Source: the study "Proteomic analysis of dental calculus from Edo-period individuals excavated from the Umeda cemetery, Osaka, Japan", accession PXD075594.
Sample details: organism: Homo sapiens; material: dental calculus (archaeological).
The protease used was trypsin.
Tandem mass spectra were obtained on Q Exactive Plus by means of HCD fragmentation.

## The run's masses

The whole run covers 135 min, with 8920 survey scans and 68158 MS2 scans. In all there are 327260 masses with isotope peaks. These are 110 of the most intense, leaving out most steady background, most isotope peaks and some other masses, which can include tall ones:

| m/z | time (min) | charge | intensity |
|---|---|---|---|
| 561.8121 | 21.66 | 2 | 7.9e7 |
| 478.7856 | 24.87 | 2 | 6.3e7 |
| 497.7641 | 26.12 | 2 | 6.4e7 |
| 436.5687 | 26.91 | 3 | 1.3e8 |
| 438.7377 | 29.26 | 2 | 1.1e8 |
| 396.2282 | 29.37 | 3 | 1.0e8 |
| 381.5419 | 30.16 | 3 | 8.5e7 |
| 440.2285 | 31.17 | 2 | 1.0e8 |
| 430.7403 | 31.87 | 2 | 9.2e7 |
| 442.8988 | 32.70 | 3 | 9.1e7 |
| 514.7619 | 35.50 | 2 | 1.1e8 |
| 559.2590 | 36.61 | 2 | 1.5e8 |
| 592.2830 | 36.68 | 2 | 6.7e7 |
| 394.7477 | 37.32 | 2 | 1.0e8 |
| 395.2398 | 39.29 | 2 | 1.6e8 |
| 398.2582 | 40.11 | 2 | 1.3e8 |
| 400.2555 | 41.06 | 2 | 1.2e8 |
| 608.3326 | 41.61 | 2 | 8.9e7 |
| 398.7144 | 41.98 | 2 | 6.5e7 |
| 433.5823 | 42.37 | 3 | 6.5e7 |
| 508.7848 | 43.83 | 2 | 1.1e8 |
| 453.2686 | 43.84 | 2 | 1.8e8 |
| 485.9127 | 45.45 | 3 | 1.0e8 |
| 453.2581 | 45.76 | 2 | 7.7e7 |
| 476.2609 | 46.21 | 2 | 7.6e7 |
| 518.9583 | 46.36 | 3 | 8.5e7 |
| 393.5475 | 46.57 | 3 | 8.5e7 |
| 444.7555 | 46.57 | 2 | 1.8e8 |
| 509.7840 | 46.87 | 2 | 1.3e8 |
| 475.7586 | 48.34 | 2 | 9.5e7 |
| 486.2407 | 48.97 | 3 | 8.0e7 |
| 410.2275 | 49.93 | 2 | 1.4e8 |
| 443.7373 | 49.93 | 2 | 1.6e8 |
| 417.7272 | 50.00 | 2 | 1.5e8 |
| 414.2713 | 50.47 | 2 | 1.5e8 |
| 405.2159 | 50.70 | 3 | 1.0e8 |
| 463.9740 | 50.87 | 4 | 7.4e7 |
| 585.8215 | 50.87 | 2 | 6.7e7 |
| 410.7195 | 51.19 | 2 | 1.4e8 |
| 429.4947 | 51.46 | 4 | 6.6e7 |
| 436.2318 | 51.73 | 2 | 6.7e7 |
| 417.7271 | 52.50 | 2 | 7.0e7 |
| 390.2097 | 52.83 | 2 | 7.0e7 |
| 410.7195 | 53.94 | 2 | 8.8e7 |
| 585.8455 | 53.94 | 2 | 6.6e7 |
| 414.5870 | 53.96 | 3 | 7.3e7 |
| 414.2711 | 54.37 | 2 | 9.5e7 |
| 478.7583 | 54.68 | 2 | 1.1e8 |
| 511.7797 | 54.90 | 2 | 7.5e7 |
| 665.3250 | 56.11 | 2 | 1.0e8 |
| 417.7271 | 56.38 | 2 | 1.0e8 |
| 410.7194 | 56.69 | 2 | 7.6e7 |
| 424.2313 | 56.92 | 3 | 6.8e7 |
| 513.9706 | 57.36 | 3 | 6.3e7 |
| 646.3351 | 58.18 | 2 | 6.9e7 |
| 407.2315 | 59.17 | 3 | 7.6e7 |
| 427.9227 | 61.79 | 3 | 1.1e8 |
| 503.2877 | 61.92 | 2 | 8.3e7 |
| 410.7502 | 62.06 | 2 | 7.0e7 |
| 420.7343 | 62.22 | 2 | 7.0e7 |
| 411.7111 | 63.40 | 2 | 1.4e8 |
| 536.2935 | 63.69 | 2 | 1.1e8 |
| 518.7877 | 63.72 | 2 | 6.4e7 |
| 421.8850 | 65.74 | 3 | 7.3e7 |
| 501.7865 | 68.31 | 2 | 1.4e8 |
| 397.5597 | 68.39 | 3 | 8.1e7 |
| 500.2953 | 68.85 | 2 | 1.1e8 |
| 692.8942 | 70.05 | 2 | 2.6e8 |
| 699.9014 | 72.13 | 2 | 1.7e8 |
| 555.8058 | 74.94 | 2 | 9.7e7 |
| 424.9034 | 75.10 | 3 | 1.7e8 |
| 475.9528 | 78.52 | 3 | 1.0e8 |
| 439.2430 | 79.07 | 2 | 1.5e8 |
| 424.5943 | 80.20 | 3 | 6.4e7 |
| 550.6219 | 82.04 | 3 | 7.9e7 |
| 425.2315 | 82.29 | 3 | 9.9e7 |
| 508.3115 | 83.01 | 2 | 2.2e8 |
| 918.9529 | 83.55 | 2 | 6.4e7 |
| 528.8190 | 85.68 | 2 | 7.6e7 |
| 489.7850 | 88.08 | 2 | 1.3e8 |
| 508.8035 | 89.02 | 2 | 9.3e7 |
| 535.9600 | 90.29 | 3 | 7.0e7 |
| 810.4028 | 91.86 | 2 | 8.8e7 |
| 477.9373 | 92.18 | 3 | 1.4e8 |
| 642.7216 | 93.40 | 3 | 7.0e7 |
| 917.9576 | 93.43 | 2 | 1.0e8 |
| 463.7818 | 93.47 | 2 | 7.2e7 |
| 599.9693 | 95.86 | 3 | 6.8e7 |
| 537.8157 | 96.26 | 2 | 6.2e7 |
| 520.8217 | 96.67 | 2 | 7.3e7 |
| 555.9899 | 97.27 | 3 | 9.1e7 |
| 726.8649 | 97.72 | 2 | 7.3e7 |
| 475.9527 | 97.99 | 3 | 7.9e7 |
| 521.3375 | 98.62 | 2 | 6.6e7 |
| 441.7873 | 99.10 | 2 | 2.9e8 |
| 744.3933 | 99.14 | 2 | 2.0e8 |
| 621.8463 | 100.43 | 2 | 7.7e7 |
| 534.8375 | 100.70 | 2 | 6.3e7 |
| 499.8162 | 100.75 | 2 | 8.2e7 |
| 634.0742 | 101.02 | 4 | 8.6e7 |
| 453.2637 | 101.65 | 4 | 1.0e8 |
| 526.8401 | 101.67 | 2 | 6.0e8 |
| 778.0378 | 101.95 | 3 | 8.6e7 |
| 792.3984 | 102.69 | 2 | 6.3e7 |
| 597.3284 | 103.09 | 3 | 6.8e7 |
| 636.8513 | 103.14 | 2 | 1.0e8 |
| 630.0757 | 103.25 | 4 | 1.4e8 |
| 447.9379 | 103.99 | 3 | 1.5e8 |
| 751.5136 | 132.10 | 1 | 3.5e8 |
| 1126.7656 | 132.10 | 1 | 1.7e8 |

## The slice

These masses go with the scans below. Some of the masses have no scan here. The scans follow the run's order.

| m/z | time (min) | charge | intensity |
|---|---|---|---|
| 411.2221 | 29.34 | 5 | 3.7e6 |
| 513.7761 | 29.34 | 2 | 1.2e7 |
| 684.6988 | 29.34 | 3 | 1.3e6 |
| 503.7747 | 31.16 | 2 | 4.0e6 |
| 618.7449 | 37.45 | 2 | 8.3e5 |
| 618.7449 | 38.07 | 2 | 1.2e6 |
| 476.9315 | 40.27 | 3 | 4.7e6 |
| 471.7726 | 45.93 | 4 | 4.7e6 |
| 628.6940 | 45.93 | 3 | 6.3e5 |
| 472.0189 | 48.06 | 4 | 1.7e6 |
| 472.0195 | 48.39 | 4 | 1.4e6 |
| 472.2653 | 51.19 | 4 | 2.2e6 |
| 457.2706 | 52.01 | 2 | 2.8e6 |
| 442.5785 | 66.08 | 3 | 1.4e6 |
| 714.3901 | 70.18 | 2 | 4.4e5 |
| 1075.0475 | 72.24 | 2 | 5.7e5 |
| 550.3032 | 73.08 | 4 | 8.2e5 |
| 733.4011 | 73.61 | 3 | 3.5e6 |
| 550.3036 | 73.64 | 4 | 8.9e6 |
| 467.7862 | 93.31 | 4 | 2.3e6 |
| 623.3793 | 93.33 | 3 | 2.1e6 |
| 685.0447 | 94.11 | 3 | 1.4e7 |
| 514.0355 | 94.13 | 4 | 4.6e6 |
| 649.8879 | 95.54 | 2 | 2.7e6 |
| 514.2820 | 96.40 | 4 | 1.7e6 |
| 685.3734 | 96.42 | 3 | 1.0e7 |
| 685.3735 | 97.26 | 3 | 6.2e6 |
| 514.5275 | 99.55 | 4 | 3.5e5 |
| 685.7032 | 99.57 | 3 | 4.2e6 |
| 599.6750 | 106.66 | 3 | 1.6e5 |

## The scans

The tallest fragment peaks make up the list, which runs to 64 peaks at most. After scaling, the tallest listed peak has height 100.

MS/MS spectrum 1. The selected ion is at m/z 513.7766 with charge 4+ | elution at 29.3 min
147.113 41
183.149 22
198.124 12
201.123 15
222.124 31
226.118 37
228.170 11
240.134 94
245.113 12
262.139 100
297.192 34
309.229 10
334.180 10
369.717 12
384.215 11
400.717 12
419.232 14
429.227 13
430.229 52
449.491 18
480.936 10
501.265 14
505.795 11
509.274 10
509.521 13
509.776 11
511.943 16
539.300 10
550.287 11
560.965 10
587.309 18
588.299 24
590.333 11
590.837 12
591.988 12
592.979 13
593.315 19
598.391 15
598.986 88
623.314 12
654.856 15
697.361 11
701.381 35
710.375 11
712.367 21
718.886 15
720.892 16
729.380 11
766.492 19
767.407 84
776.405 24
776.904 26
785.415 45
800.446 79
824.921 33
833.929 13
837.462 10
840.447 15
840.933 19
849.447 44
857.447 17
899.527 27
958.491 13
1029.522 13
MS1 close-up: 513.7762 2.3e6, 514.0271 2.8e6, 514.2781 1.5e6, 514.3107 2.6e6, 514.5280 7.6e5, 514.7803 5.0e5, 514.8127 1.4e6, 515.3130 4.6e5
Matched peaks: 147.113 [y1 +K], 262.139 [y2 +D], 400.717 [y7 2+], 857.447 [y8 +G], 429.227 [y8 2+], 958.491 [y9 +T], 1029.522 [y10 +A], 720.892 [y14 2+], 480.936 [y14 3+], 785.415 [y15 2+ +E], 849.447 [y16 2+ +Q], 598.986 [y17 3+ +P], 449.491 [y17 4+], 245.113 [y2-NH3], 776.405 [y15-H2O 2+], 776.904 [y15-NH3 2+], 840.447 [y16-H2O 2+], 840.933 [y16-NH3 2+], 240.134 [b2-H2O], 509.274 [p-H2O 4+], 509.521 [p-NH3 4+], 198.124 [internal PQ-CO], 226.118 [internal PQ], 509.776 [p-NH3 4+ isotope]
Suggested sequence: EKPQEGRVVATGPGRIDDK [99%]

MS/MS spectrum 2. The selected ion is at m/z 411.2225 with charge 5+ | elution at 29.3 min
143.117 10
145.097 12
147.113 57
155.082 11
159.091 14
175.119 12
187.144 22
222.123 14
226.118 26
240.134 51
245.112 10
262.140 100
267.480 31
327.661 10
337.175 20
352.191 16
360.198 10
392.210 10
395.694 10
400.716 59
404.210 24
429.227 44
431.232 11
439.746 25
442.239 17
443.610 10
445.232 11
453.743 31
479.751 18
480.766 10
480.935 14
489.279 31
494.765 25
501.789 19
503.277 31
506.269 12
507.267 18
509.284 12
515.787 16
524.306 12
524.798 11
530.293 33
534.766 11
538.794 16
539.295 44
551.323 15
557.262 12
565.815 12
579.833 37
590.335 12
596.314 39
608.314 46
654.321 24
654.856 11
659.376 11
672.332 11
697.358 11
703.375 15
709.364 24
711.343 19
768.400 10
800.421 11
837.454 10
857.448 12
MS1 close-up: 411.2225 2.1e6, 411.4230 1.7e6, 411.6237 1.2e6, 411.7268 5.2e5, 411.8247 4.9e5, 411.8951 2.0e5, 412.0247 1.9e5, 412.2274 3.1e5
Same neutral mass as scan 1, in a different charge state and at about the same time. The peaks in common include scan 1's y1, y2, y7 2+, y8, y8 2+ and y14 3+.
Matched peaks: 147.113 [y1 +K], 262.140 [y2 +D], 703.375 [y6], 352.191 [y6 2+], 800.421 [y7 +P], 400.716 [y7 2+], 267.480 [y7 3+], 857.448 [y8 +G], 429.227 [y8 2+], 479.751 [y9 2+ +T], 480.935 [y14 3+], 245.112 [y2-NH3], 506.269 [y10-H2O 2+], 240.134 [b2-H2O], 404.210 [b7-H2O 2+], 453.743 [b8-H2O 2+], 503.277 [b9-H2O 2+], 538.794 [b10-H2O 2+], 155.082 [internal GP], 226.118 [internal PQ], 442.239 [internal EGRV], 539.295 [internal PGRID], 654.321 [internal PGRIDD]
Suggested sequence: EKPQEGRVVATGPGRIDDK [90%]

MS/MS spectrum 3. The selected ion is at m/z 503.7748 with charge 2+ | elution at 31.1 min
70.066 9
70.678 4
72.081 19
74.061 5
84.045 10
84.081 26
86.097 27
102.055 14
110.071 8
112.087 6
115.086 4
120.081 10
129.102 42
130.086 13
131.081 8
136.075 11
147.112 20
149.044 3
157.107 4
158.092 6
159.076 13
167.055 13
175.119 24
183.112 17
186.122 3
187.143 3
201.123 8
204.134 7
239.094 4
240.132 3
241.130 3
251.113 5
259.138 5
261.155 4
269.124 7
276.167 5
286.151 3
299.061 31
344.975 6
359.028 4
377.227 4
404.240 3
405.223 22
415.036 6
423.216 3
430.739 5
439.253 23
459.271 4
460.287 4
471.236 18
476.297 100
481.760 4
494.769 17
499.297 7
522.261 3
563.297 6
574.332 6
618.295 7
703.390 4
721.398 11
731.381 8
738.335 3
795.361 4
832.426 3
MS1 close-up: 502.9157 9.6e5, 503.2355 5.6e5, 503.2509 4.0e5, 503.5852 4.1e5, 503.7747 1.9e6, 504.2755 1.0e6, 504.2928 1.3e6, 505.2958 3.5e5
Matched peaks: 175.119 [y1 +R], 276.167 [y2 +T], 460.287 [y4 +AL], 574.332 [y5 +N], 721.398 [y6 +F], 439.253 [y7 2+ +R], 286.151 [b2 +ER], 618.295 [b5 +FNA], 731.381 [b6 +L], 832.426 [b7 +T], 157.107 [y1-H2O], 158.092 [y1-NH3], 259.138 [y2-NH3], 703.390 [y6-H2O], 430.739 [y7-NH3 2+], 269.124 [b2-NH3], 102.055 [a1], 405.223 [a3], 494.769 [p-H2O 2+], 74.061 [immonium T], 84.045 [immonium E-H2O], 86.097 [immonium L/I], 112.087 [immonium R-NH3], 120.081 [immonium F]
Suggested sequence: ERFNALTR [99%]

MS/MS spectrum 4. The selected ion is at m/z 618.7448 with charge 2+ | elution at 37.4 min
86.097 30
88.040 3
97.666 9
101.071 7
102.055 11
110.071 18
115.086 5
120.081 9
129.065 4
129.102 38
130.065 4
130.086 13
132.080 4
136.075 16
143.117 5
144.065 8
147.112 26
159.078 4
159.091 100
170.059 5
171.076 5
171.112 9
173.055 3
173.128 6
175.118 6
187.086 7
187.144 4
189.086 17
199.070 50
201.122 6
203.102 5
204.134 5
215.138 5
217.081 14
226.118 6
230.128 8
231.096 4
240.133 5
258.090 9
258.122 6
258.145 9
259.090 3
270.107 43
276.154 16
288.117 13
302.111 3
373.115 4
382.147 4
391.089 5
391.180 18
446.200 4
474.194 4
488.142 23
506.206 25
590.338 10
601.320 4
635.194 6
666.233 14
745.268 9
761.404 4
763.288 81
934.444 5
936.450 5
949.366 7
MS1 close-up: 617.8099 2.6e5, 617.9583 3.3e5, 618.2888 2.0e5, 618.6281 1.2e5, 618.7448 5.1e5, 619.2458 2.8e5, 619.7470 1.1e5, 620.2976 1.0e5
Matched peaks: 147.112 [y1 +K], 276.154 [y2 +E], 391.180 [y3 +D], 506.206 [y4 +N(+0.98)], 666.233 [y5 +C(+57.02)], 763.288 [y6 +P], 382.147 [y6 2+], 949.366 [y7 +W], 217.081 [b2 +DT], 288.117 [b3 +A], 474.194 [b4 +W], 129.102 [y1-H2O], 130.086 [y1-NH3], 258.145 [y2-H2O], 199.070 [b2-H2O], 270.107 [b3-H2O], 88.040 [a1], 189.086 [a2], 446.200 [a4], 230.128 [internal AW-CO], 258.090 [internal PC(+57.02)], 258.122 [internal AW], 373.115 [internal PC(+57.02)N(+0.98)], 391.089 [internal C(+57.02)N(+0.98)D], 488.142 [internal PC(+57.02)N(+0.98)D], 102.055 [immonium E], 159.091 [immonium W]
Suggested sequence: DTAWPC(+57.02)N(+0.98)DEK [99%]

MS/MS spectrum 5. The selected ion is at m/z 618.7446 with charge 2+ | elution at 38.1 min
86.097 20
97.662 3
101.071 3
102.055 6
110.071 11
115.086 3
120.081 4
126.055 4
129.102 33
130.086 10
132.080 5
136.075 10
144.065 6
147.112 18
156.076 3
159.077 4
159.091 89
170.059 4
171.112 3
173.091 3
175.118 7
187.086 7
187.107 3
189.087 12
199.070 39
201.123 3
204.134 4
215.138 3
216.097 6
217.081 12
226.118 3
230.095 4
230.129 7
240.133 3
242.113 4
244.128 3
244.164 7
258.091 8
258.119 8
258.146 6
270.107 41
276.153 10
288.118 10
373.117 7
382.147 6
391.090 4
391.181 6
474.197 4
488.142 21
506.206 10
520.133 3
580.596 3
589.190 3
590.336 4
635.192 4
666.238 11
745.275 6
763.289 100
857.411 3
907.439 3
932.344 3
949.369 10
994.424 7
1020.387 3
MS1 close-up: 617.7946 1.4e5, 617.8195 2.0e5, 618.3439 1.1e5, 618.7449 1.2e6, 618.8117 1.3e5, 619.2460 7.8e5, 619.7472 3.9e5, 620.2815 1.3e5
Same precursor as scan 4. The peaks in common include scan 4's y1, y2, y3, y4, y5, y6, y6 2+ and y7.
Matched peaks: 147.112 [y1 +K], 276.153 [y2 +E], 391.181 [y3 +D], 506.206 [y4 +N(+0.98)], 666.238 [y5 +C(+57.02)], 763.289 [y6 +P], 382.147 [y6 2+], 949.369 [y7 +W], 217.081 [b2 +DT], 288.118 [b3 +A], 474.197 [b4 +W], 129.102 [y1-H2O], 130.086 [y1-NH3], 258.146 [y2-H2O], 745.275 [y6-H2O], 932.344 [y7-NH3], 199.070 [b2-H2O], 270.107 [b3-H2O], 189.087 [a2], 173.091 [internal TA], 230.095 [internal PC(+57.02)-CO], 258.091 [internal PC(+57.02)], 373.117 [internal PC(+57.02)N(+0.98)], 391.090 [internal C(+57.02)N(+0.98)D], 488.142 [internal PC(+57.02)N(+0.98)D], 520.133 [internal C(+57.02)N(+0.98)DE], 102.055 [immonium E], 159.091 [immonium W]
Suggested sequence: DTAWPC(+57.02)N(+0.98)DEK [99%]

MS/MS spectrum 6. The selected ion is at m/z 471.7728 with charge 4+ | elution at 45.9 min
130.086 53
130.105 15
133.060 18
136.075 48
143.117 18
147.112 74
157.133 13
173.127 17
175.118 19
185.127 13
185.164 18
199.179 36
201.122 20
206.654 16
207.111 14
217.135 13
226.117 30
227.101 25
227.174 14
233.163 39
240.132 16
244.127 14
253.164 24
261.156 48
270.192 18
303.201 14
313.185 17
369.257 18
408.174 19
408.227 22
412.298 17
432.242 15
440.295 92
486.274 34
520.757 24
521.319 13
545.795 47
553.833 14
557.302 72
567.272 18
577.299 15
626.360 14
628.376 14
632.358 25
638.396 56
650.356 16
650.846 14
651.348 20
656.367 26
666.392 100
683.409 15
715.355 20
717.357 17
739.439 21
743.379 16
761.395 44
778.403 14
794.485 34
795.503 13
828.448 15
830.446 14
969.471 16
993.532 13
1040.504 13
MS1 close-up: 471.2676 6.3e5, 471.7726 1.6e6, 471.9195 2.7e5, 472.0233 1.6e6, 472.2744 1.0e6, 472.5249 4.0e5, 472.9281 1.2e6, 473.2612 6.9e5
Matched peaks: 147.112 [y1 +K], 261.156 [y2 +N], 408.227 [y3 +F], 650.356 [y5 +EL], 778.403 [y6 +Q], 993.532 [y8 +SK], 545.795 [y9 2+ +P], 270.192 [b2 +LR], 369.257 [b3 +V], 440.295 [b4 +A], 666.392 [b6 +PE], 794.485 [b7 +K], 553.833 [b10 2+ +PSK], 130.086 [y1-NH3], 244.127 [y2-NH3], 253.164 [b2-NH3], 412.298 [a4], 638.396 [a6], 313.185 [internal KPS]
Suggested sequence: LRVAPEKPSKQELFNK [99%]

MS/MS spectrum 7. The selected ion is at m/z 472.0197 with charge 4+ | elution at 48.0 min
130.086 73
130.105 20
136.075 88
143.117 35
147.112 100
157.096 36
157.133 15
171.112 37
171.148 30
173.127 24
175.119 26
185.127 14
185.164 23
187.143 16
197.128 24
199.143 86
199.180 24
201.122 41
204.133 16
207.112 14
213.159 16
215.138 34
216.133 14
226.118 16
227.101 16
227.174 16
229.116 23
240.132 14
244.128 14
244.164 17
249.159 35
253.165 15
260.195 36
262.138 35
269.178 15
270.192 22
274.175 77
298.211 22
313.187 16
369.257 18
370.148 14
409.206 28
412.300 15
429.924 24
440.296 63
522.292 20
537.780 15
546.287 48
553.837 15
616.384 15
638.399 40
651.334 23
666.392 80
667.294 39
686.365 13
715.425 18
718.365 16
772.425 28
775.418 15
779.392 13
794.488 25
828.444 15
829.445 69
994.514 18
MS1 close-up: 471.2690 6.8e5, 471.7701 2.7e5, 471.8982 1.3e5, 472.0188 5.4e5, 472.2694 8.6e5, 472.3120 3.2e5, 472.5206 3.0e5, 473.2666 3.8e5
Against scan 6, the neutral mass is about 0.99 Da heavier. Recurring here: scan 6's b2, b3, b4, b6, b7, b10 2+ and y1. Moved by the same mass: that scan's y2 to 262.138, y3 to 409.206, y5 to 651.334, y6 to 779.392, y8 to 994.514.
Matched peaks: 147.112 [y1 +K], 262.138 [y2 +N(+0.98)], 409.206 [y3 +F], 522.292 [y4 +L], 651.334 [y5 +E], 779.392 [y6 +Q], 994.514 [y8 +SK], 546.287 [y9 2+ +P], 270.192 [b2 +LR], 369.257 [b3 +V], 440.296 [b4 +A], 269.178 [b5 2+ +P], 666.392 [b6 +E], 794.488 [b7 +K], 553.837 [b10 2+ +PSK], 130.086 [y1-NH3], 244.128 [y2-H2O], 537.780 [y9-NH3 2+], 253.165 [b2-NH3], 412.300 [a4], 638.399 [a6], 313.187 [internal KPS]
Suggested sequence: LRVAPEKPSKQELFN(+0.98)K [99%]

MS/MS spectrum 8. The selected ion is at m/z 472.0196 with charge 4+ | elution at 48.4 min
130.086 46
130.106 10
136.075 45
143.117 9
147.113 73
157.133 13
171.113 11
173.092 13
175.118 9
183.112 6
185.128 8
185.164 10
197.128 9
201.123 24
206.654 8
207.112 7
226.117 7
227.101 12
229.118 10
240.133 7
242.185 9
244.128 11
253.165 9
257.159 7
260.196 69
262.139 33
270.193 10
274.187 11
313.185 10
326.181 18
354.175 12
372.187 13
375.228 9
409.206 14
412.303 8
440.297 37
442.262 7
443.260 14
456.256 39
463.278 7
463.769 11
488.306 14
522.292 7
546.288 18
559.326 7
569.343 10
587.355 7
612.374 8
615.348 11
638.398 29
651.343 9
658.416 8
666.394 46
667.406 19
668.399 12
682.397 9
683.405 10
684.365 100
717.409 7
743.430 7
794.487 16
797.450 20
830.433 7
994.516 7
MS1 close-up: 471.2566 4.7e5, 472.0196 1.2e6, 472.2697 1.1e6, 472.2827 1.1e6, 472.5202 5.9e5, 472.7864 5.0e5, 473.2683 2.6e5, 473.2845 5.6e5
Same precursor as scan 7 and at about the same time. The peaks in common include scan 7's b7, y1, y2, y3, y4, y5, y8 and y9 2+.
Matched peaks: 147.113 [y1 +K], 262.139 [y2 +N(+0.98)], 409.206 [y3 +F], 522.292 [y4 +L], 651.343 [y5 +E], 994.516 [y8 +SKQ], 546.288 [y9 2+ +P], 270.193 [b2 +LR], 440.297 [b4 +VA], 666.394 [b6 +PE], 794.487 [b7 +K], 682.397 [b12 2+], 130.086 [y1-NH3], 244.128 [y2-H2O], 253.165 [b2-NH3], 412.303 [a4], 638.398 [a6], 313.185 [internal KPS]
Suggested sequence: LRVAPEKPSKQELFN(+0.98)K [99%]

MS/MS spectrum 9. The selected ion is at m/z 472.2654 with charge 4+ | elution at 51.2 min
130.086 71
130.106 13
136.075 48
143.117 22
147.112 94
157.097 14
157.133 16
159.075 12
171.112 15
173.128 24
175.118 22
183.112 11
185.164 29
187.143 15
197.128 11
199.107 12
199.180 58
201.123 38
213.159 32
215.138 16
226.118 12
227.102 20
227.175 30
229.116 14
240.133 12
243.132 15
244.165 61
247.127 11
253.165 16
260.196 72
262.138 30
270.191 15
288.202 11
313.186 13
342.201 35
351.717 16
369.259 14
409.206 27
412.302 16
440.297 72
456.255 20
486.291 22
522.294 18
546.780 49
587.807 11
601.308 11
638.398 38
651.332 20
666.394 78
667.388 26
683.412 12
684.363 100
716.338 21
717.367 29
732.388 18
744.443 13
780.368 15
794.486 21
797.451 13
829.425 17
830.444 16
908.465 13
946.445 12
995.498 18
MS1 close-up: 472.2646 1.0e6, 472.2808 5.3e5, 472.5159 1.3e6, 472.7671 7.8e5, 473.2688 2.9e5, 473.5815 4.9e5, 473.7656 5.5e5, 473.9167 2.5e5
Compared with scan 7, the neutral mass is about 0.98 Da heavier. Shared peaks include that scan's b4, b6, b7, y1, y2, y3, y4 and y5. Moved by the same mass, divided by the ion's charge: that scan's y6 to 780.368, y8 to 995.498, y9 2+ to 546.780.
Matched peaks: 147.112 [y1 +K], 262.138 [y2 +N(+0.98)], 409.206 [y3 +F], 522.294 [y4 +L], 651.332 [y5 +E], 780.368 [y6 +Q(+0.98)], 908.465 [y7 +K], 995.498 [y8 +S], 546.780 [y9 2+ +P], 270.191 [b2 +LR], 369.259 [b3 +V], 440.297 [b4 +A], 666.394 [b6 +PE], 794.486 [b7 +K], 130.086 [y1-NH3], 253.165 [b2-NH3], 412.302 [a4], 638.398 [a6], 313.186 [internal KPS]
Suggested sequence: LRVAPEKPSKQ(+0.98)ELFN(+0.98)K [99%]

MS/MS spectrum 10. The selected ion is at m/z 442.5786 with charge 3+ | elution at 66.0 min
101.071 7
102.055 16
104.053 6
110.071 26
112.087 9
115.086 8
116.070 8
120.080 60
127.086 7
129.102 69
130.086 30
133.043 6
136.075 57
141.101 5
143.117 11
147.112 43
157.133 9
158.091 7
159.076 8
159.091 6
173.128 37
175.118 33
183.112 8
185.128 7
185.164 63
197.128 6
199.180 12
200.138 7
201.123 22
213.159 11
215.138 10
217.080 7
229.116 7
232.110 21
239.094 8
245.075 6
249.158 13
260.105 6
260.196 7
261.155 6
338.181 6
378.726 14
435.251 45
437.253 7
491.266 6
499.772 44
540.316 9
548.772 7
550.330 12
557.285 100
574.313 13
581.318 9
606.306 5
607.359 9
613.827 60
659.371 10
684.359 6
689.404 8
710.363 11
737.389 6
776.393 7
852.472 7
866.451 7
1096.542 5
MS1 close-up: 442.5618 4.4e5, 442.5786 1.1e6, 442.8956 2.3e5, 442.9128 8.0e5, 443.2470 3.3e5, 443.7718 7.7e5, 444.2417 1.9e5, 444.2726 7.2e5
Matched peaks: 175.118 [y1 +R], 338.181 [y2 +Y], 437.253 [y3 +V], 550.330 [y4 +L], 435.251 [y6 2+ +YR], 499.772 [y7 2+ +E], 557.285 [y8 2+ +D], 613.827 [y9 2+ +I], 213.159 [b2 +VI], 776.393 [b6], 158.091 [y1-NH3], 689.404 [y5-NH3], 852.472 [y6-NH3], 1096.542 [y8-NH3], 548.772 [y8-NH3 2+], 185.164 [a2], 201.123 [internal ID-CO], 217.080 [internal DE-CO], 229.116 [internal ID], 245.075 [internal DE], 102.055 [immonium E], 112.087 [immonium R-NH3], 136.075 [immonium Y]
Suggested sequence: VIDEYRLVYR [99%]

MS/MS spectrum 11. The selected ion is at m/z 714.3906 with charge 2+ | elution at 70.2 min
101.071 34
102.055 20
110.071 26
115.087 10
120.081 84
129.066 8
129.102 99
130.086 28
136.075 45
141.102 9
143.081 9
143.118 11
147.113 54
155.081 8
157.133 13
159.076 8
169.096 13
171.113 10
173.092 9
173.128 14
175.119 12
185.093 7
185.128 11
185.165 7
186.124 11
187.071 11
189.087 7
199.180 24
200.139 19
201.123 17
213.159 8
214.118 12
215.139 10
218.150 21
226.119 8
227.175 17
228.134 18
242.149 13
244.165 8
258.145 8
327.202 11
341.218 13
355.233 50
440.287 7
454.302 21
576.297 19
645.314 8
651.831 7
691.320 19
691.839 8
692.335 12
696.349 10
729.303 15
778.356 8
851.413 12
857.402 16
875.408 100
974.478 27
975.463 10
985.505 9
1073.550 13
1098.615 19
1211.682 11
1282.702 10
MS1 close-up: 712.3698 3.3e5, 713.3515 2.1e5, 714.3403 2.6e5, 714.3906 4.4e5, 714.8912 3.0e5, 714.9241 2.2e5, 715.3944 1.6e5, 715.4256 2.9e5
Matched peaks: 147.113 [y1 +K], 576.297 [y6], 691.320 [y7 +N(+0.98)], 778.356 [y8 +S], 875.408 [y9 +P], 974.478 [y10 +V], 1073.550 [y11 +V], 227.175 [b2 +LL], 355.233 [b3 +Q], 454.302 [b4 +V], 129.102 [y1-H2O], 130.086 [y1-NH3], 857.402 [y9-H2O], 199.180 [a2], 258.145 [internal GTV], 327.202 [internal QVV], 341.218 [internal LQV], 440.287 [internal LQVV], 101.071 [immonium Q]
Suggested sequence: LLQVVPSN(+0.98)GGTVDK [99%]

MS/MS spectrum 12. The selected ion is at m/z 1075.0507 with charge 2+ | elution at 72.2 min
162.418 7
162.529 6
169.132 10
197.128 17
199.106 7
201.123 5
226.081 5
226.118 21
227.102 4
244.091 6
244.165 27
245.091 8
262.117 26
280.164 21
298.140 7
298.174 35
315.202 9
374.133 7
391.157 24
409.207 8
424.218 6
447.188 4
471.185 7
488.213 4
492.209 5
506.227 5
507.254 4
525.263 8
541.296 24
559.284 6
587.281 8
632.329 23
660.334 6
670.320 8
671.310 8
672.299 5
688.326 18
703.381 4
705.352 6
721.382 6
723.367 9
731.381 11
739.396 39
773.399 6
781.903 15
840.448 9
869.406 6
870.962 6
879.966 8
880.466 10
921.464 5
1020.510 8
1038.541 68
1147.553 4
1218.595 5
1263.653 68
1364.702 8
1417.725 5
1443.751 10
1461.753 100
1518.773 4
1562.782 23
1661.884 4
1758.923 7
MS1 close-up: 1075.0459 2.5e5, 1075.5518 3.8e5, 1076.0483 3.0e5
Matched peaks: 244.165 [y2 +PK], 315.202 [y3 +A], 541.296 [y5 +PE], 739.396 [y7 +PT], 840.448 [y8 +T], 1038.541 [y10 +PT], 1263.653 [y12 +PQ], 632.329 [y12 2+], 1364.702 [y13 +T], 1461.753 [y14 +P], 731.381 [y14 2+], 781.903 [y15 2+ +T], 1661.884 [y16 +V], 1758.923 [y17 +P], 879.966 [y17 2+], 262.117 [b2 +FN], 391.157 [b3 +E], 488.213 [b4 +P], 587.281 [b5 +V], 688.326 [b6 +T], 298.174 [y3-NH3], 721.382 [y7-H2O], 1443.751 [y14-H2O], 773.399 [y15-NH3 2+], 870.962 [y17-H2O 2+], 245.091 [b2-NH3], 374.133 [b3-NH3], 471.185 [b4-NH3], 670.320 [b6-H2O], 869.406 [b8-NH3], 559.284 [a5], 660.334 [a6], 169.132 [internal PV-CO], 197.128 [internal PV], 199.106 [internal TP], 201.123 [internal VT], 226.081 [internal NE-H2O], 226.118 [internal PQ], 227.102 [internal EP], 244.091 [internal NE], 298.140 [internal PEA], 424.218 [internal PTPQ], 525.263 [internal PQPTT], 880.466 [y17 2+ isotope]
Suggested sequence: FNEPVTPTPQPTTPTPEAPK [90%]

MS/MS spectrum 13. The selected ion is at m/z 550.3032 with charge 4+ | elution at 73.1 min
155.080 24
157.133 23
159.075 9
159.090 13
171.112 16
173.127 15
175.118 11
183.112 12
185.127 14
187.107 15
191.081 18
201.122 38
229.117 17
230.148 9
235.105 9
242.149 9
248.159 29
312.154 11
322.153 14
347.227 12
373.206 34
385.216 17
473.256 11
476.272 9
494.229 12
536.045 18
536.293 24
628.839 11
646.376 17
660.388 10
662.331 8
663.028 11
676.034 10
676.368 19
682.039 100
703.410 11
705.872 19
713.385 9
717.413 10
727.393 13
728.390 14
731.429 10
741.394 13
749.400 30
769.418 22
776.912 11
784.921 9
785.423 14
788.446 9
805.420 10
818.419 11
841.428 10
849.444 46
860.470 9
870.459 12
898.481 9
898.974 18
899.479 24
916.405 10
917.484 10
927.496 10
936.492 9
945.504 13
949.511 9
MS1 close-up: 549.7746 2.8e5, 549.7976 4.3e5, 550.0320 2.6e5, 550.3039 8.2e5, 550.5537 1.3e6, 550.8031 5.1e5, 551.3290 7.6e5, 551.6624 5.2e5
Matched peaks: 248.159 [y2 +TK], 347.227 [y3 +V], 476.272 [y4 +E], 646.376 [y6 +GL], 717.413 [y7 +A], 788.446 [y8 +A], 663.028 [y19 3+], 682.039 [y20 3+ +G], 536.045 [y21 4+ +P], 155.080 [b2 +GP], 705.872 [b14 2+], 741.394 [b15 2+ +A], 776.912 [b16 2+ +A], 805.420 [b17 2+ +G], 230.148 [y2-H2O], 899.479 [y9-NH3], 917.484 [b19-H2O 2+], 242.149 [internal AGL], 536.293 [y21 4+ isotope]
Suggested sequence: GPGSGRETAIRSLQAAGLEVTK [90%]

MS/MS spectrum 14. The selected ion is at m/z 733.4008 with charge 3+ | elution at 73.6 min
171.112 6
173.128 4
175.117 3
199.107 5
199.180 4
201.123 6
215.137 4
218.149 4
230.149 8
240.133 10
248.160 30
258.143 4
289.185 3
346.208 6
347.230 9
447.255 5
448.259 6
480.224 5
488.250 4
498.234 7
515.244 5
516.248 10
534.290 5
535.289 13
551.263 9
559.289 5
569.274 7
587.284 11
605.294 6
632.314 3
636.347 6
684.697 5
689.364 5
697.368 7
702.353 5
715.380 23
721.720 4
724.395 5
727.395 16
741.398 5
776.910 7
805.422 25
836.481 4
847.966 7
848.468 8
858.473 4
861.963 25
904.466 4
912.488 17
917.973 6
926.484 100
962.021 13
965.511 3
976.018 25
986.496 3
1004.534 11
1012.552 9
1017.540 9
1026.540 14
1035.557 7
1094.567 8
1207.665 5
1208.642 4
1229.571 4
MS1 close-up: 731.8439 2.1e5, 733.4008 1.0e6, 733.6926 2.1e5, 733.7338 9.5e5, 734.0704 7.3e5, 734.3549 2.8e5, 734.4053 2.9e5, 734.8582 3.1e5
Same neutral mass as scan 13, at another charge. The peaks in common include that scan's b15 2+, b16 2+, b17 2+, y2 and y3.
Matched peaks: 248.160 [y2 +TK], 347.230 [y3 +V], 741.398 [b15 2+], 776.910 [b16 2+ +A], 805.422 [b17 2+ +G], 861.963 [b18 2+ +L], 976.018 [b20 2+ +EV], 1026.540 [b21 2+ +T], 230.149 [y2-H2O], 917.973 [b19-NH3 2+], 1017.540 [b21-H2O 2+], 727.395 [p-H2O 3+], 171.112 [internal GL], 173.128 [internal SL-CO], 201.123 [internal SL]
Suggested sequence: GPGSGRETAIRSLQAAGLEVTK [90%]

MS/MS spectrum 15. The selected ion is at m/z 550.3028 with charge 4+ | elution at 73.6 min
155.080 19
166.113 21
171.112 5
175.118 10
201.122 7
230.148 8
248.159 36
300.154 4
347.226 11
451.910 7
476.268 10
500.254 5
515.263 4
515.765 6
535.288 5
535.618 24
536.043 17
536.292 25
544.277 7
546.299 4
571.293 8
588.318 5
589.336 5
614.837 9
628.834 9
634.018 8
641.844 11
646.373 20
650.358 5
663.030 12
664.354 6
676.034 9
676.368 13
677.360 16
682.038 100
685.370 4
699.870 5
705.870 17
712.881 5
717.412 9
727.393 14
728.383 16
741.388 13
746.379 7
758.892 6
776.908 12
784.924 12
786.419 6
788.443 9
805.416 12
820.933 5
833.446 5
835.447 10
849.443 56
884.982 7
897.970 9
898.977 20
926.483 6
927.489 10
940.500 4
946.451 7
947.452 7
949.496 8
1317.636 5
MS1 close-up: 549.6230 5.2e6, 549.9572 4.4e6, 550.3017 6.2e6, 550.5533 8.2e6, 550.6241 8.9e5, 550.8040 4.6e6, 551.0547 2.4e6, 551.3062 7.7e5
The same neutral mass as scan 14, at another charge and at about the same time. Shared peaks include scan 14's b15 2+, b16 2+, b17 2+, y2 and y3.
Matched peaks: 248.159 [y2 +TK], 347.226 [y3 +V], 476.268 [y4 +E], 646.373 [y6 +GL], 717.412 [y7 +A], 788.443 [y8 +A], 634.018 [y18 3+], 663.030 [y19 3+ +S], 682.038 [y20 3+ +G], 536.043 [y21 4+ +P], 155.080 [b2 +GP], 641.844 [b13 2+], 705.870 [b14 2+ +Q], 741.388 [b15 2+ +A], 776.908 [b16 2+ +A], 805.416 [b17 2+ +G], 926.483 [b19 2+ +LE], 230.148 [y2-H2O], 835.447 [y16-NH3 2+], 171.112 [internal GL], 201.122 [internal SL], 300.154 [internal GLE], 536.292 [y21 4+ isotope]
Suggested sequence: GPGSGRETAIRSLQAAGLEVTK [99%]

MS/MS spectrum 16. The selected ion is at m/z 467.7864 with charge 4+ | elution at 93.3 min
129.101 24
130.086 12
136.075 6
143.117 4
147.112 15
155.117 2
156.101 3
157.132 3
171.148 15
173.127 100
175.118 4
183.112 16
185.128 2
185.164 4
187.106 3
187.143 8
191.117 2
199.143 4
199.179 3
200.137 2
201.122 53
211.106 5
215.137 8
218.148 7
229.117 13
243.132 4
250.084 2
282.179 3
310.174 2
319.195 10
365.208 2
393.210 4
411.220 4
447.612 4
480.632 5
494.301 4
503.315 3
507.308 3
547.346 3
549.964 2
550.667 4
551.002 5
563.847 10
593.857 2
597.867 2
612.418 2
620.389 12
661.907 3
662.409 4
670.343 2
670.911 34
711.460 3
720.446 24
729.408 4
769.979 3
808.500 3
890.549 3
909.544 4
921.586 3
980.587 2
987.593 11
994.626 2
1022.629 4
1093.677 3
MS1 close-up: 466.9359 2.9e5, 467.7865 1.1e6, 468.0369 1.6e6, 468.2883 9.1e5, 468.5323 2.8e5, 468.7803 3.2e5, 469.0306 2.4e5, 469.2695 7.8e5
Matched peaks: 147.112 [y1 +K], 218.148 [y2 +A], 319.195 [y3 +T], 503.315 [y5 +AI], 729.408 [y7 +PE], 365.208 [y7 2+], 507.308 [y9 2+ +RK], 563.847 [y10 2+ +L], 620.389 [y11 2+ +L], 670.911 [y12 2+ +T], 447.612 [y12 3+], 720.446 [y13 2+ +V], 480.632 [y13 3+], 769.979 [y14 2+ +V], 201.122 [b2 +SL], 129.101 [y1-H2O], 130.086 [y1-NH3], 200.137 [y2-H2O], 661.907 [y12-H2O 2+], 183.112 [b2-H2O], 411.220 [b4-H2O], 173.127 [a2], 157.132 [internal AI-CO], 171.148 [internal VV-CO], 185.128 [internal AI], 187.143 [internal TL-CO], 199.143 [internal VV], 211.106 [internal EV-H2O], 215.137 [internal TL], 229.117 [internal EV], 243.132 [internal LE], 662.409 [y12-H2O 2+ isotope]
Suggested sequence: SLEVVTLLRKPEAITAK [99%]

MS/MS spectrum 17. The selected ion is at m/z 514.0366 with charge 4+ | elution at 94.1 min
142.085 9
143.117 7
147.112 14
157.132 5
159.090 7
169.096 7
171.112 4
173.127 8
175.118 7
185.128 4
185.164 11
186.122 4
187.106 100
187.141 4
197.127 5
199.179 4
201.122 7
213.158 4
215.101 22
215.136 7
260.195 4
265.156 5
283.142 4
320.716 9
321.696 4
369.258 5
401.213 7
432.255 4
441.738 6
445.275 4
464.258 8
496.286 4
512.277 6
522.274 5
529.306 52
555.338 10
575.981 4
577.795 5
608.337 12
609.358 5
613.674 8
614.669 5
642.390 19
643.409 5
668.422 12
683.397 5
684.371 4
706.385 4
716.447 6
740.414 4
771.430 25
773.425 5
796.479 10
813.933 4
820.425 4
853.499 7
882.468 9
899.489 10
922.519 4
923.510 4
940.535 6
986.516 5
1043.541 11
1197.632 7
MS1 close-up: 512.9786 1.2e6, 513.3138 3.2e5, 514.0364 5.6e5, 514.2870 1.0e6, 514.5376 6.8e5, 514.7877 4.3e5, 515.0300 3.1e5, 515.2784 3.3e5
Matched peaks: 147.112 [y1 +K], 432.255 [y3 +RE], 529.306 [y4 +P], 265.156 [y4 2+], 642.390 [y5 +L], 321.696 [y5 2+], 771.430 [y6 +E], 899.489 [y7 +Q], 986.516 [y8 +S], 1043.541 [y9 +G], 522.274 [y9 2+], 813.933 [y13 2+], 575.981 [y14 3+ +V], 613.674 [y15 3+ +L], 215.101 [b2 +DV], 512.277 [y4-NH3], 882.468 [y7-NH3], 441.738 [y7-NH3 2+], 577.795 [y10-NH3 2+], 187.106 [a2], 185.164 [internal VL-CO], 213.158 [internal VL], 369.258 [internal LVR], 496.286 [internal ELPR], 555.338 [internal LVRW], 159.090 [immonium W]
Suggested sequence: DVLVRWLQGSQELPREK [99%]

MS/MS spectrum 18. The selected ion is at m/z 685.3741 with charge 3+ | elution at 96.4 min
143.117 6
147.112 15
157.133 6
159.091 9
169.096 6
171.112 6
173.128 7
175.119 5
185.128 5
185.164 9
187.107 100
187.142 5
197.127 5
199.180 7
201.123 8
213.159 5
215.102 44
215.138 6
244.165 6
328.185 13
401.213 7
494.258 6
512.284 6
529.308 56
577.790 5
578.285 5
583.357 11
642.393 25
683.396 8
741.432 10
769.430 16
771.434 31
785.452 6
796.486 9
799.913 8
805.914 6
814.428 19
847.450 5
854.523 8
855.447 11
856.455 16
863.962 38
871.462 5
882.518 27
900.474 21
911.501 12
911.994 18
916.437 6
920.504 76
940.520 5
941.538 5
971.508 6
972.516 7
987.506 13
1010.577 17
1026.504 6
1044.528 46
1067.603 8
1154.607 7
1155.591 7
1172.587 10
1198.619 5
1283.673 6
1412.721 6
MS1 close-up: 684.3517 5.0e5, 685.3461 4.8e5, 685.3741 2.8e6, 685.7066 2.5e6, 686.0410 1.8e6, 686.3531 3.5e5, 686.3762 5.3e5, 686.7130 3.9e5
Against scan 17, this peptide measures about 0.98 Da heavier. The peaks in common include that scan's b2, y1, y4, y5 and y6. Shifted by that mass, divided by the ion's charge: scan 17's y7 to 900.474, y8 to 987.506, y9 to 1044.528, y13 2+ to 814.428.
Matched peaks: 147.112 [y1 +K], 529.308 [y4 +PRE], 642.393 [y5 +L], 771.434 [y6 +E], 900.474 [y7 +Q(+0.98)], 987.506 [y8 +S], 494.258 [y8 2+], 1044.528 [y9 +G], 1172.587 [y10 +Q], 814.428 [y13 2+ +RWL], 863.962 [y14 2+ +V], 920.504 [y15 2+ +L], 215.102 [b2 +DV], 328.185 [b3 +L], 583.357 [b5 +VR], 769.430 [b6 +W], 882.518 [b7 +L], 1010.577 [b8 +Q], 1067.603 [b9 +G], 1283.673 [b11 +SQ(+0.98)], 1412.721 [b12 +E], 512.284 [y4-NH3], 577.790 [y10-H2O 2+], 578.285 [y10-NH3 2+], 805.914 [y13-NH3 2+], 855.447 [y14-NH3 2+], 911.501 [y15-H2O 2+], 911.994 [y15-NH3 2+], 187.107 [a2], 854.523 [a7], 185.164 [internal VL-CO], 213.159 [internal VL], 159.091 [immonium W]
Suggested sequence: DVLVRWLQGSQ(+0.98)ELPREK [99%]

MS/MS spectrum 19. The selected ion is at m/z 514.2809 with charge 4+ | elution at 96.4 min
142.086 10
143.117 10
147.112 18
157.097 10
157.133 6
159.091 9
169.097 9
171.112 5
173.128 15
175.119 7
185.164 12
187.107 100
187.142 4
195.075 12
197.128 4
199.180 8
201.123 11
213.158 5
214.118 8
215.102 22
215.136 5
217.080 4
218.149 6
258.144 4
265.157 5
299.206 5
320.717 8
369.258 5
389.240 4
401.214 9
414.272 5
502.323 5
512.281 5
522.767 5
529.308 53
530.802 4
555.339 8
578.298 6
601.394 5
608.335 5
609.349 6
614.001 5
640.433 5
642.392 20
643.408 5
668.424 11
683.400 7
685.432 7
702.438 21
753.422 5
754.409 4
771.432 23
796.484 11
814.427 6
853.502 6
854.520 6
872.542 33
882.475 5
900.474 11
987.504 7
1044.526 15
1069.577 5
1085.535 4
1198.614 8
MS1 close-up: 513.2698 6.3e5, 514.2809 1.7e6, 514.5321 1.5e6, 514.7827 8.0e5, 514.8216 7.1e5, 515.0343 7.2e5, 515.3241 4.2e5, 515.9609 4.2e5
Same neutral mass as scan 18, at another charge and at about the same time. Recurring here: scan 18's y1, y4, y5, y6, y7, y8, y9 and y13 2+.
Matched peaks: 147.112 [y1 +K], 529.308 [y4 +PRE], 265.157 [y4 2+], 642.392 [y5 +L], 771.432 [y6 +E], 900.474 [y7 +Q(+0.98)], 987.504 [y8 +S], 1044.526 [y9 +G], 522.767 [y9 2+], 814.427 [y13 2+], 614.001 [y15 3+ +LV], 215.102 [b2 +DV], 258.144 [y2-H2O], 512.281 [y4-NH3], 753.422 [y6-H2O], 754.409 [y6-NH3], 187.107 [a2], 185.164 [internal VL-CO], 213.158 [internal VL], 217.080 [internal SQ(+0.98)], 369.258 [internal LVR], 555.339 [internal LVRW], 159.091 [immonium W]
Suggested sequence: DVLVRWLQGSQ(+0.98)ELPREK [98%]

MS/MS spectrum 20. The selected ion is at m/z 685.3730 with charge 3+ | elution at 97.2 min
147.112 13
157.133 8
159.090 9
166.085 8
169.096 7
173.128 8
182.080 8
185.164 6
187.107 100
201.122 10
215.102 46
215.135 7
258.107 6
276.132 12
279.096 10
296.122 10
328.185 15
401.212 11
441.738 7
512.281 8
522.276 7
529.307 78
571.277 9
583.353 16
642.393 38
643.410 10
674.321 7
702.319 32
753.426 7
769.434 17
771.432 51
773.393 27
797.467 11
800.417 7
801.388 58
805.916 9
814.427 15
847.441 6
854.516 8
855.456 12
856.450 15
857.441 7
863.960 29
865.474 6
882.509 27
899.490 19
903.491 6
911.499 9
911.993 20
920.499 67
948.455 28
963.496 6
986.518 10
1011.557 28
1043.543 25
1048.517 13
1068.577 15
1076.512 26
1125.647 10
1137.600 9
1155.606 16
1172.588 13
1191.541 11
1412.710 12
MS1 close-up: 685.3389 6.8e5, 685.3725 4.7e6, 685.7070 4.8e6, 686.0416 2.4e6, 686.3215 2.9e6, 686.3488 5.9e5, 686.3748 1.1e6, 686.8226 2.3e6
Same neutral mass as scan 19, in a different charge state. A modification may sit on another residue here, which would move the fragments between the two sites. Recurring here: scan 19's b2, y1, y4, y5, y6 and y13 2+.
Matched peaks: 147.112 [y1 +K], 529.307 [y4 +PRE], 642.393 [y5 +L], 771.432 [y6 +E], 899.490 [y7 +Q], 986.518 [y8 +S], 1043.543 [y9 +G], 522.276 [y9 2+], 1172.588 [y10 +Q(+0.98)], 814.427 [y13 2+ +RWL], 863.960 [y14 2+ +V], 920.499 [y15 2+ +L], 215.102 [b2 +DV], 328.185 [b3 +L], 583.353 [b5 +VR], 769.434 [b6 +W], 882.509 [b7 +L], 1011.557 [b8 +Q(+0.98)], 1068.577 [b9 +G], 1155.606 [b10 +S], 1412.710 [b12 +QE], 512.281 [y4-NH3], 753.426 [y6-H2O], 441.738 [y7-NH3 2+], 805.916 [y13-NH3 2+], 855.456 [y14-NH3 2+], 911.499 [y15-H2O 2+], 911.993 [y15-NH3 2+], 1137.600 [b10-H2O], 187.107 [a2], 854.516 [a7], 258.107 [internal QE], 159.090 [immonium W]
Suggested sequence: DVLVRWLQ(+0.98)GSQELPREK [99%]

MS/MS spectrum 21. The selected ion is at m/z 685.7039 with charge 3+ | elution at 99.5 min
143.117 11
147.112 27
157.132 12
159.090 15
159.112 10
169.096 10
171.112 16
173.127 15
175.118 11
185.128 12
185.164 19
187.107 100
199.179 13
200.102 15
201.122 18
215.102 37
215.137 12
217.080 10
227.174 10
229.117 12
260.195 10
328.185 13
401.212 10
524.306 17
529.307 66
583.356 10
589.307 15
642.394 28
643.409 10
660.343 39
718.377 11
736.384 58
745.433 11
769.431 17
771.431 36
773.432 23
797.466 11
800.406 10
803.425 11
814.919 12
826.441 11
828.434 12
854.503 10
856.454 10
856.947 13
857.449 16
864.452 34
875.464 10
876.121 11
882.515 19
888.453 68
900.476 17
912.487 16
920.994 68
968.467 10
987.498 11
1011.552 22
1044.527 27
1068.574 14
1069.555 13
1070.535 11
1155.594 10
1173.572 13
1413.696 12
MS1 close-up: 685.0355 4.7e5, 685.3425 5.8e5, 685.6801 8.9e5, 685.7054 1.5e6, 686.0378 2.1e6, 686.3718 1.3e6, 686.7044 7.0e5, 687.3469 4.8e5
Against scan 18, the neutral mass is about 0.99 Da heavier. Shared peaks include scan 18's b7, y1, y4, y5, y6, y7, y8 and y9. Shifted by that mass, divided by the ion's charge: scan 18's b8 to 1011.552, b9 to 1068.574, b12 to 1413.696, y10 to 1173.572, y13 2+ to 814.919.
Matched peaks: 147.112 [y1 +K], 529.307 [y4 +PRE], 642.394 [y5 +L], 771.431 [y6 +E], 900.476 [y7 +Q(+0.98)], 987.498 [y8 +S], 1044.527 [y9 +G], 1173.572 [y10 +Q(+0.98)], 814.919 [y13 2+ +RWL], 864.452 [y14 2+ +V], 920.994 [y15 2+ +L], 215.102 [b2 +DV], 328.185 [b3 +L], 583.356 [b5 +VR], 769.431 [b6 +W], 882.515 [b7 +L], 1011.552 [b8 +Q(+0.98)], 1068.574 [b9 +G], 1413.696 [b12 +SQ(+0.98)E], 912.487 [y15-NH3 2+], 187.107 [a2], 217.080 [internal SQ(+0.98)], 159.090 [immonium W]
Suggested sequence: DVLVRWLQ(+0.98)GSQ(+0.98)ELPREK [99%]

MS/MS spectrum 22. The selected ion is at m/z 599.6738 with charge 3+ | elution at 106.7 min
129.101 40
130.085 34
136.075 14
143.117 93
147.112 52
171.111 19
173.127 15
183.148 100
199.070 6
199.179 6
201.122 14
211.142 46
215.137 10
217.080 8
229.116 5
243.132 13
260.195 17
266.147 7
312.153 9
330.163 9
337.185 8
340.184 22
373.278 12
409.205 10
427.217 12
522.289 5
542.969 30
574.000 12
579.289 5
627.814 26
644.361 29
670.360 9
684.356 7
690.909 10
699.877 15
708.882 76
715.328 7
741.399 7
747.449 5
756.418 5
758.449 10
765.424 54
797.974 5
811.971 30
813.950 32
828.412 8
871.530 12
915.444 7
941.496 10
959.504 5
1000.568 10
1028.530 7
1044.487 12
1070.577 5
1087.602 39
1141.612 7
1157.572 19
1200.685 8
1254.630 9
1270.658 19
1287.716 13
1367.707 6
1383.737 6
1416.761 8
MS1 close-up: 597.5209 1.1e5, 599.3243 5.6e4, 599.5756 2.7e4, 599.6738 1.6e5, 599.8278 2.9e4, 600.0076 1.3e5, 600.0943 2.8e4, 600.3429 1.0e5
Matched peaks: 147.112 [y1 +K], 260.195 [y2 +I], 373.278 [y3 +L], 758.449 [y6 +NRD], 871.530 [y7 +L], 1000.568 [y8 +Q(+0.98)], 1087.602 [y9 +S], 1200.685 [y10 +I], 1287.716 [y11 +S], 644.361 [y11 2+], 1416.761 [y12 +E], 708.882 [y12 2+], 765.424 [y13 2+ +L], 813.950 [y14 2+ +P], 542.969 [y14 3+], 171.111 [b2 +GI], 129.101 [y1-H2O], 130.085 [y1-NH3], 1070.577 [y9-NH3], 699.877 [y12-H2O 2+], 756.418 [y13-H2O 2+], 143.117 [a2], 173.127 [internal SI-CO], 183.148 [internal IP-CO], 199.070 [internal ES-H2O], 201.122 [internal SI], 211.142 [internal IP], 215.137 [internal LE-CO], 217.080 [internal ES], 229.116 [internal DL], 243.132 [internal LE], 312.153 [internal LES-H2O], 330.163 [internal LES], 340.184 [internal PLE], 427.217 [internal PLES]
Suggested sequence: GIPLESISQ(+0.98)LNRDLIK [98%]

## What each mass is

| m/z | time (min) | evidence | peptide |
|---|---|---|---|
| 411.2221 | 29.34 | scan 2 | EKPQEGRVVATGPGRIDDK |
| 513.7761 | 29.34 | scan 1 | EKPQEGRVVATGPGRIDDK |
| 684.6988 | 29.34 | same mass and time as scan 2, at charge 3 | EKPQEGRVVATGPGRIDDK |
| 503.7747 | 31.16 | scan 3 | ERFNALTR |
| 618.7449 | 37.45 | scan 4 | DTAWPC(+57.02)N(+0.98)DEK |
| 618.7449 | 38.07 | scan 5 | DTAWPC(+57.02)N(+0.98)DEK |
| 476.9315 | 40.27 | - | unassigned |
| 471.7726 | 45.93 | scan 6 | LRVAPEKPSKQELFNK |
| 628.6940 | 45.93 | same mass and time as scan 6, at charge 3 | LRVAPEKPSKQELFNK |
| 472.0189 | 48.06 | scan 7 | LRVAPEKPSKQELFN(+0.98)K |
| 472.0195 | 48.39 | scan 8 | LRVAPEKPSKQELFN(+0.98)K |
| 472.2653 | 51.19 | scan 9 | LRVAPEKPSKQ(+0.98)ELFN(+0.98)K |
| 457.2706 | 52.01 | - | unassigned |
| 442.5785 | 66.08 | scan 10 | VIDEYRLVYR |
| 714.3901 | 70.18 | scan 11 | LLQVVPSN(+0.98)GGTVDK |
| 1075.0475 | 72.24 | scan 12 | FNEPVTPTPQPTTPTPEAPK |
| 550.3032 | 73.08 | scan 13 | GPGSGRETAIRSLQAAGLEVTK |
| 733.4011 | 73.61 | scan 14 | GPGSGRETAIRSLQAAGLEVTK |
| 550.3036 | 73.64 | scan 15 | GPGSGRETAIRSLQAAGLEVTK |
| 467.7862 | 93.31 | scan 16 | SLEVVTLLRKPEAITAK |
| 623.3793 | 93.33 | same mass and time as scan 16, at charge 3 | SLEVVTLLRKPEAITAK |
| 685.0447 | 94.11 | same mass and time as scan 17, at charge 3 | DVLVRWLQGSQELPREK |
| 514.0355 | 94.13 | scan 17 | DVLVRWLQGSQELPREK |
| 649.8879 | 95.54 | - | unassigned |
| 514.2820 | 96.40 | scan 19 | DVLVRWLQGSQ(+0.98)ELPREK |
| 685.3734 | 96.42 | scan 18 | DVLVRWLQGSQ(+0.98)ELPREK |
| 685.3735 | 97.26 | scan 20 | DVLVRWLQ(+0.98)GSQELPREK |
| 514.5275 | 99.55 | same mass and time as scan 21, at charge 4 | DVLVRWLQ(+0.98)GSQ(+0.98)ELPREK |
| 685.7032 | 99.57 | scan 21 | DVLVRWLQ(+0.98)GSQ(+0.98)ELPREK |
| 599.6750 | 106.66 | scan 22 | GIPLESISQ(+0.98)LNRDLIK |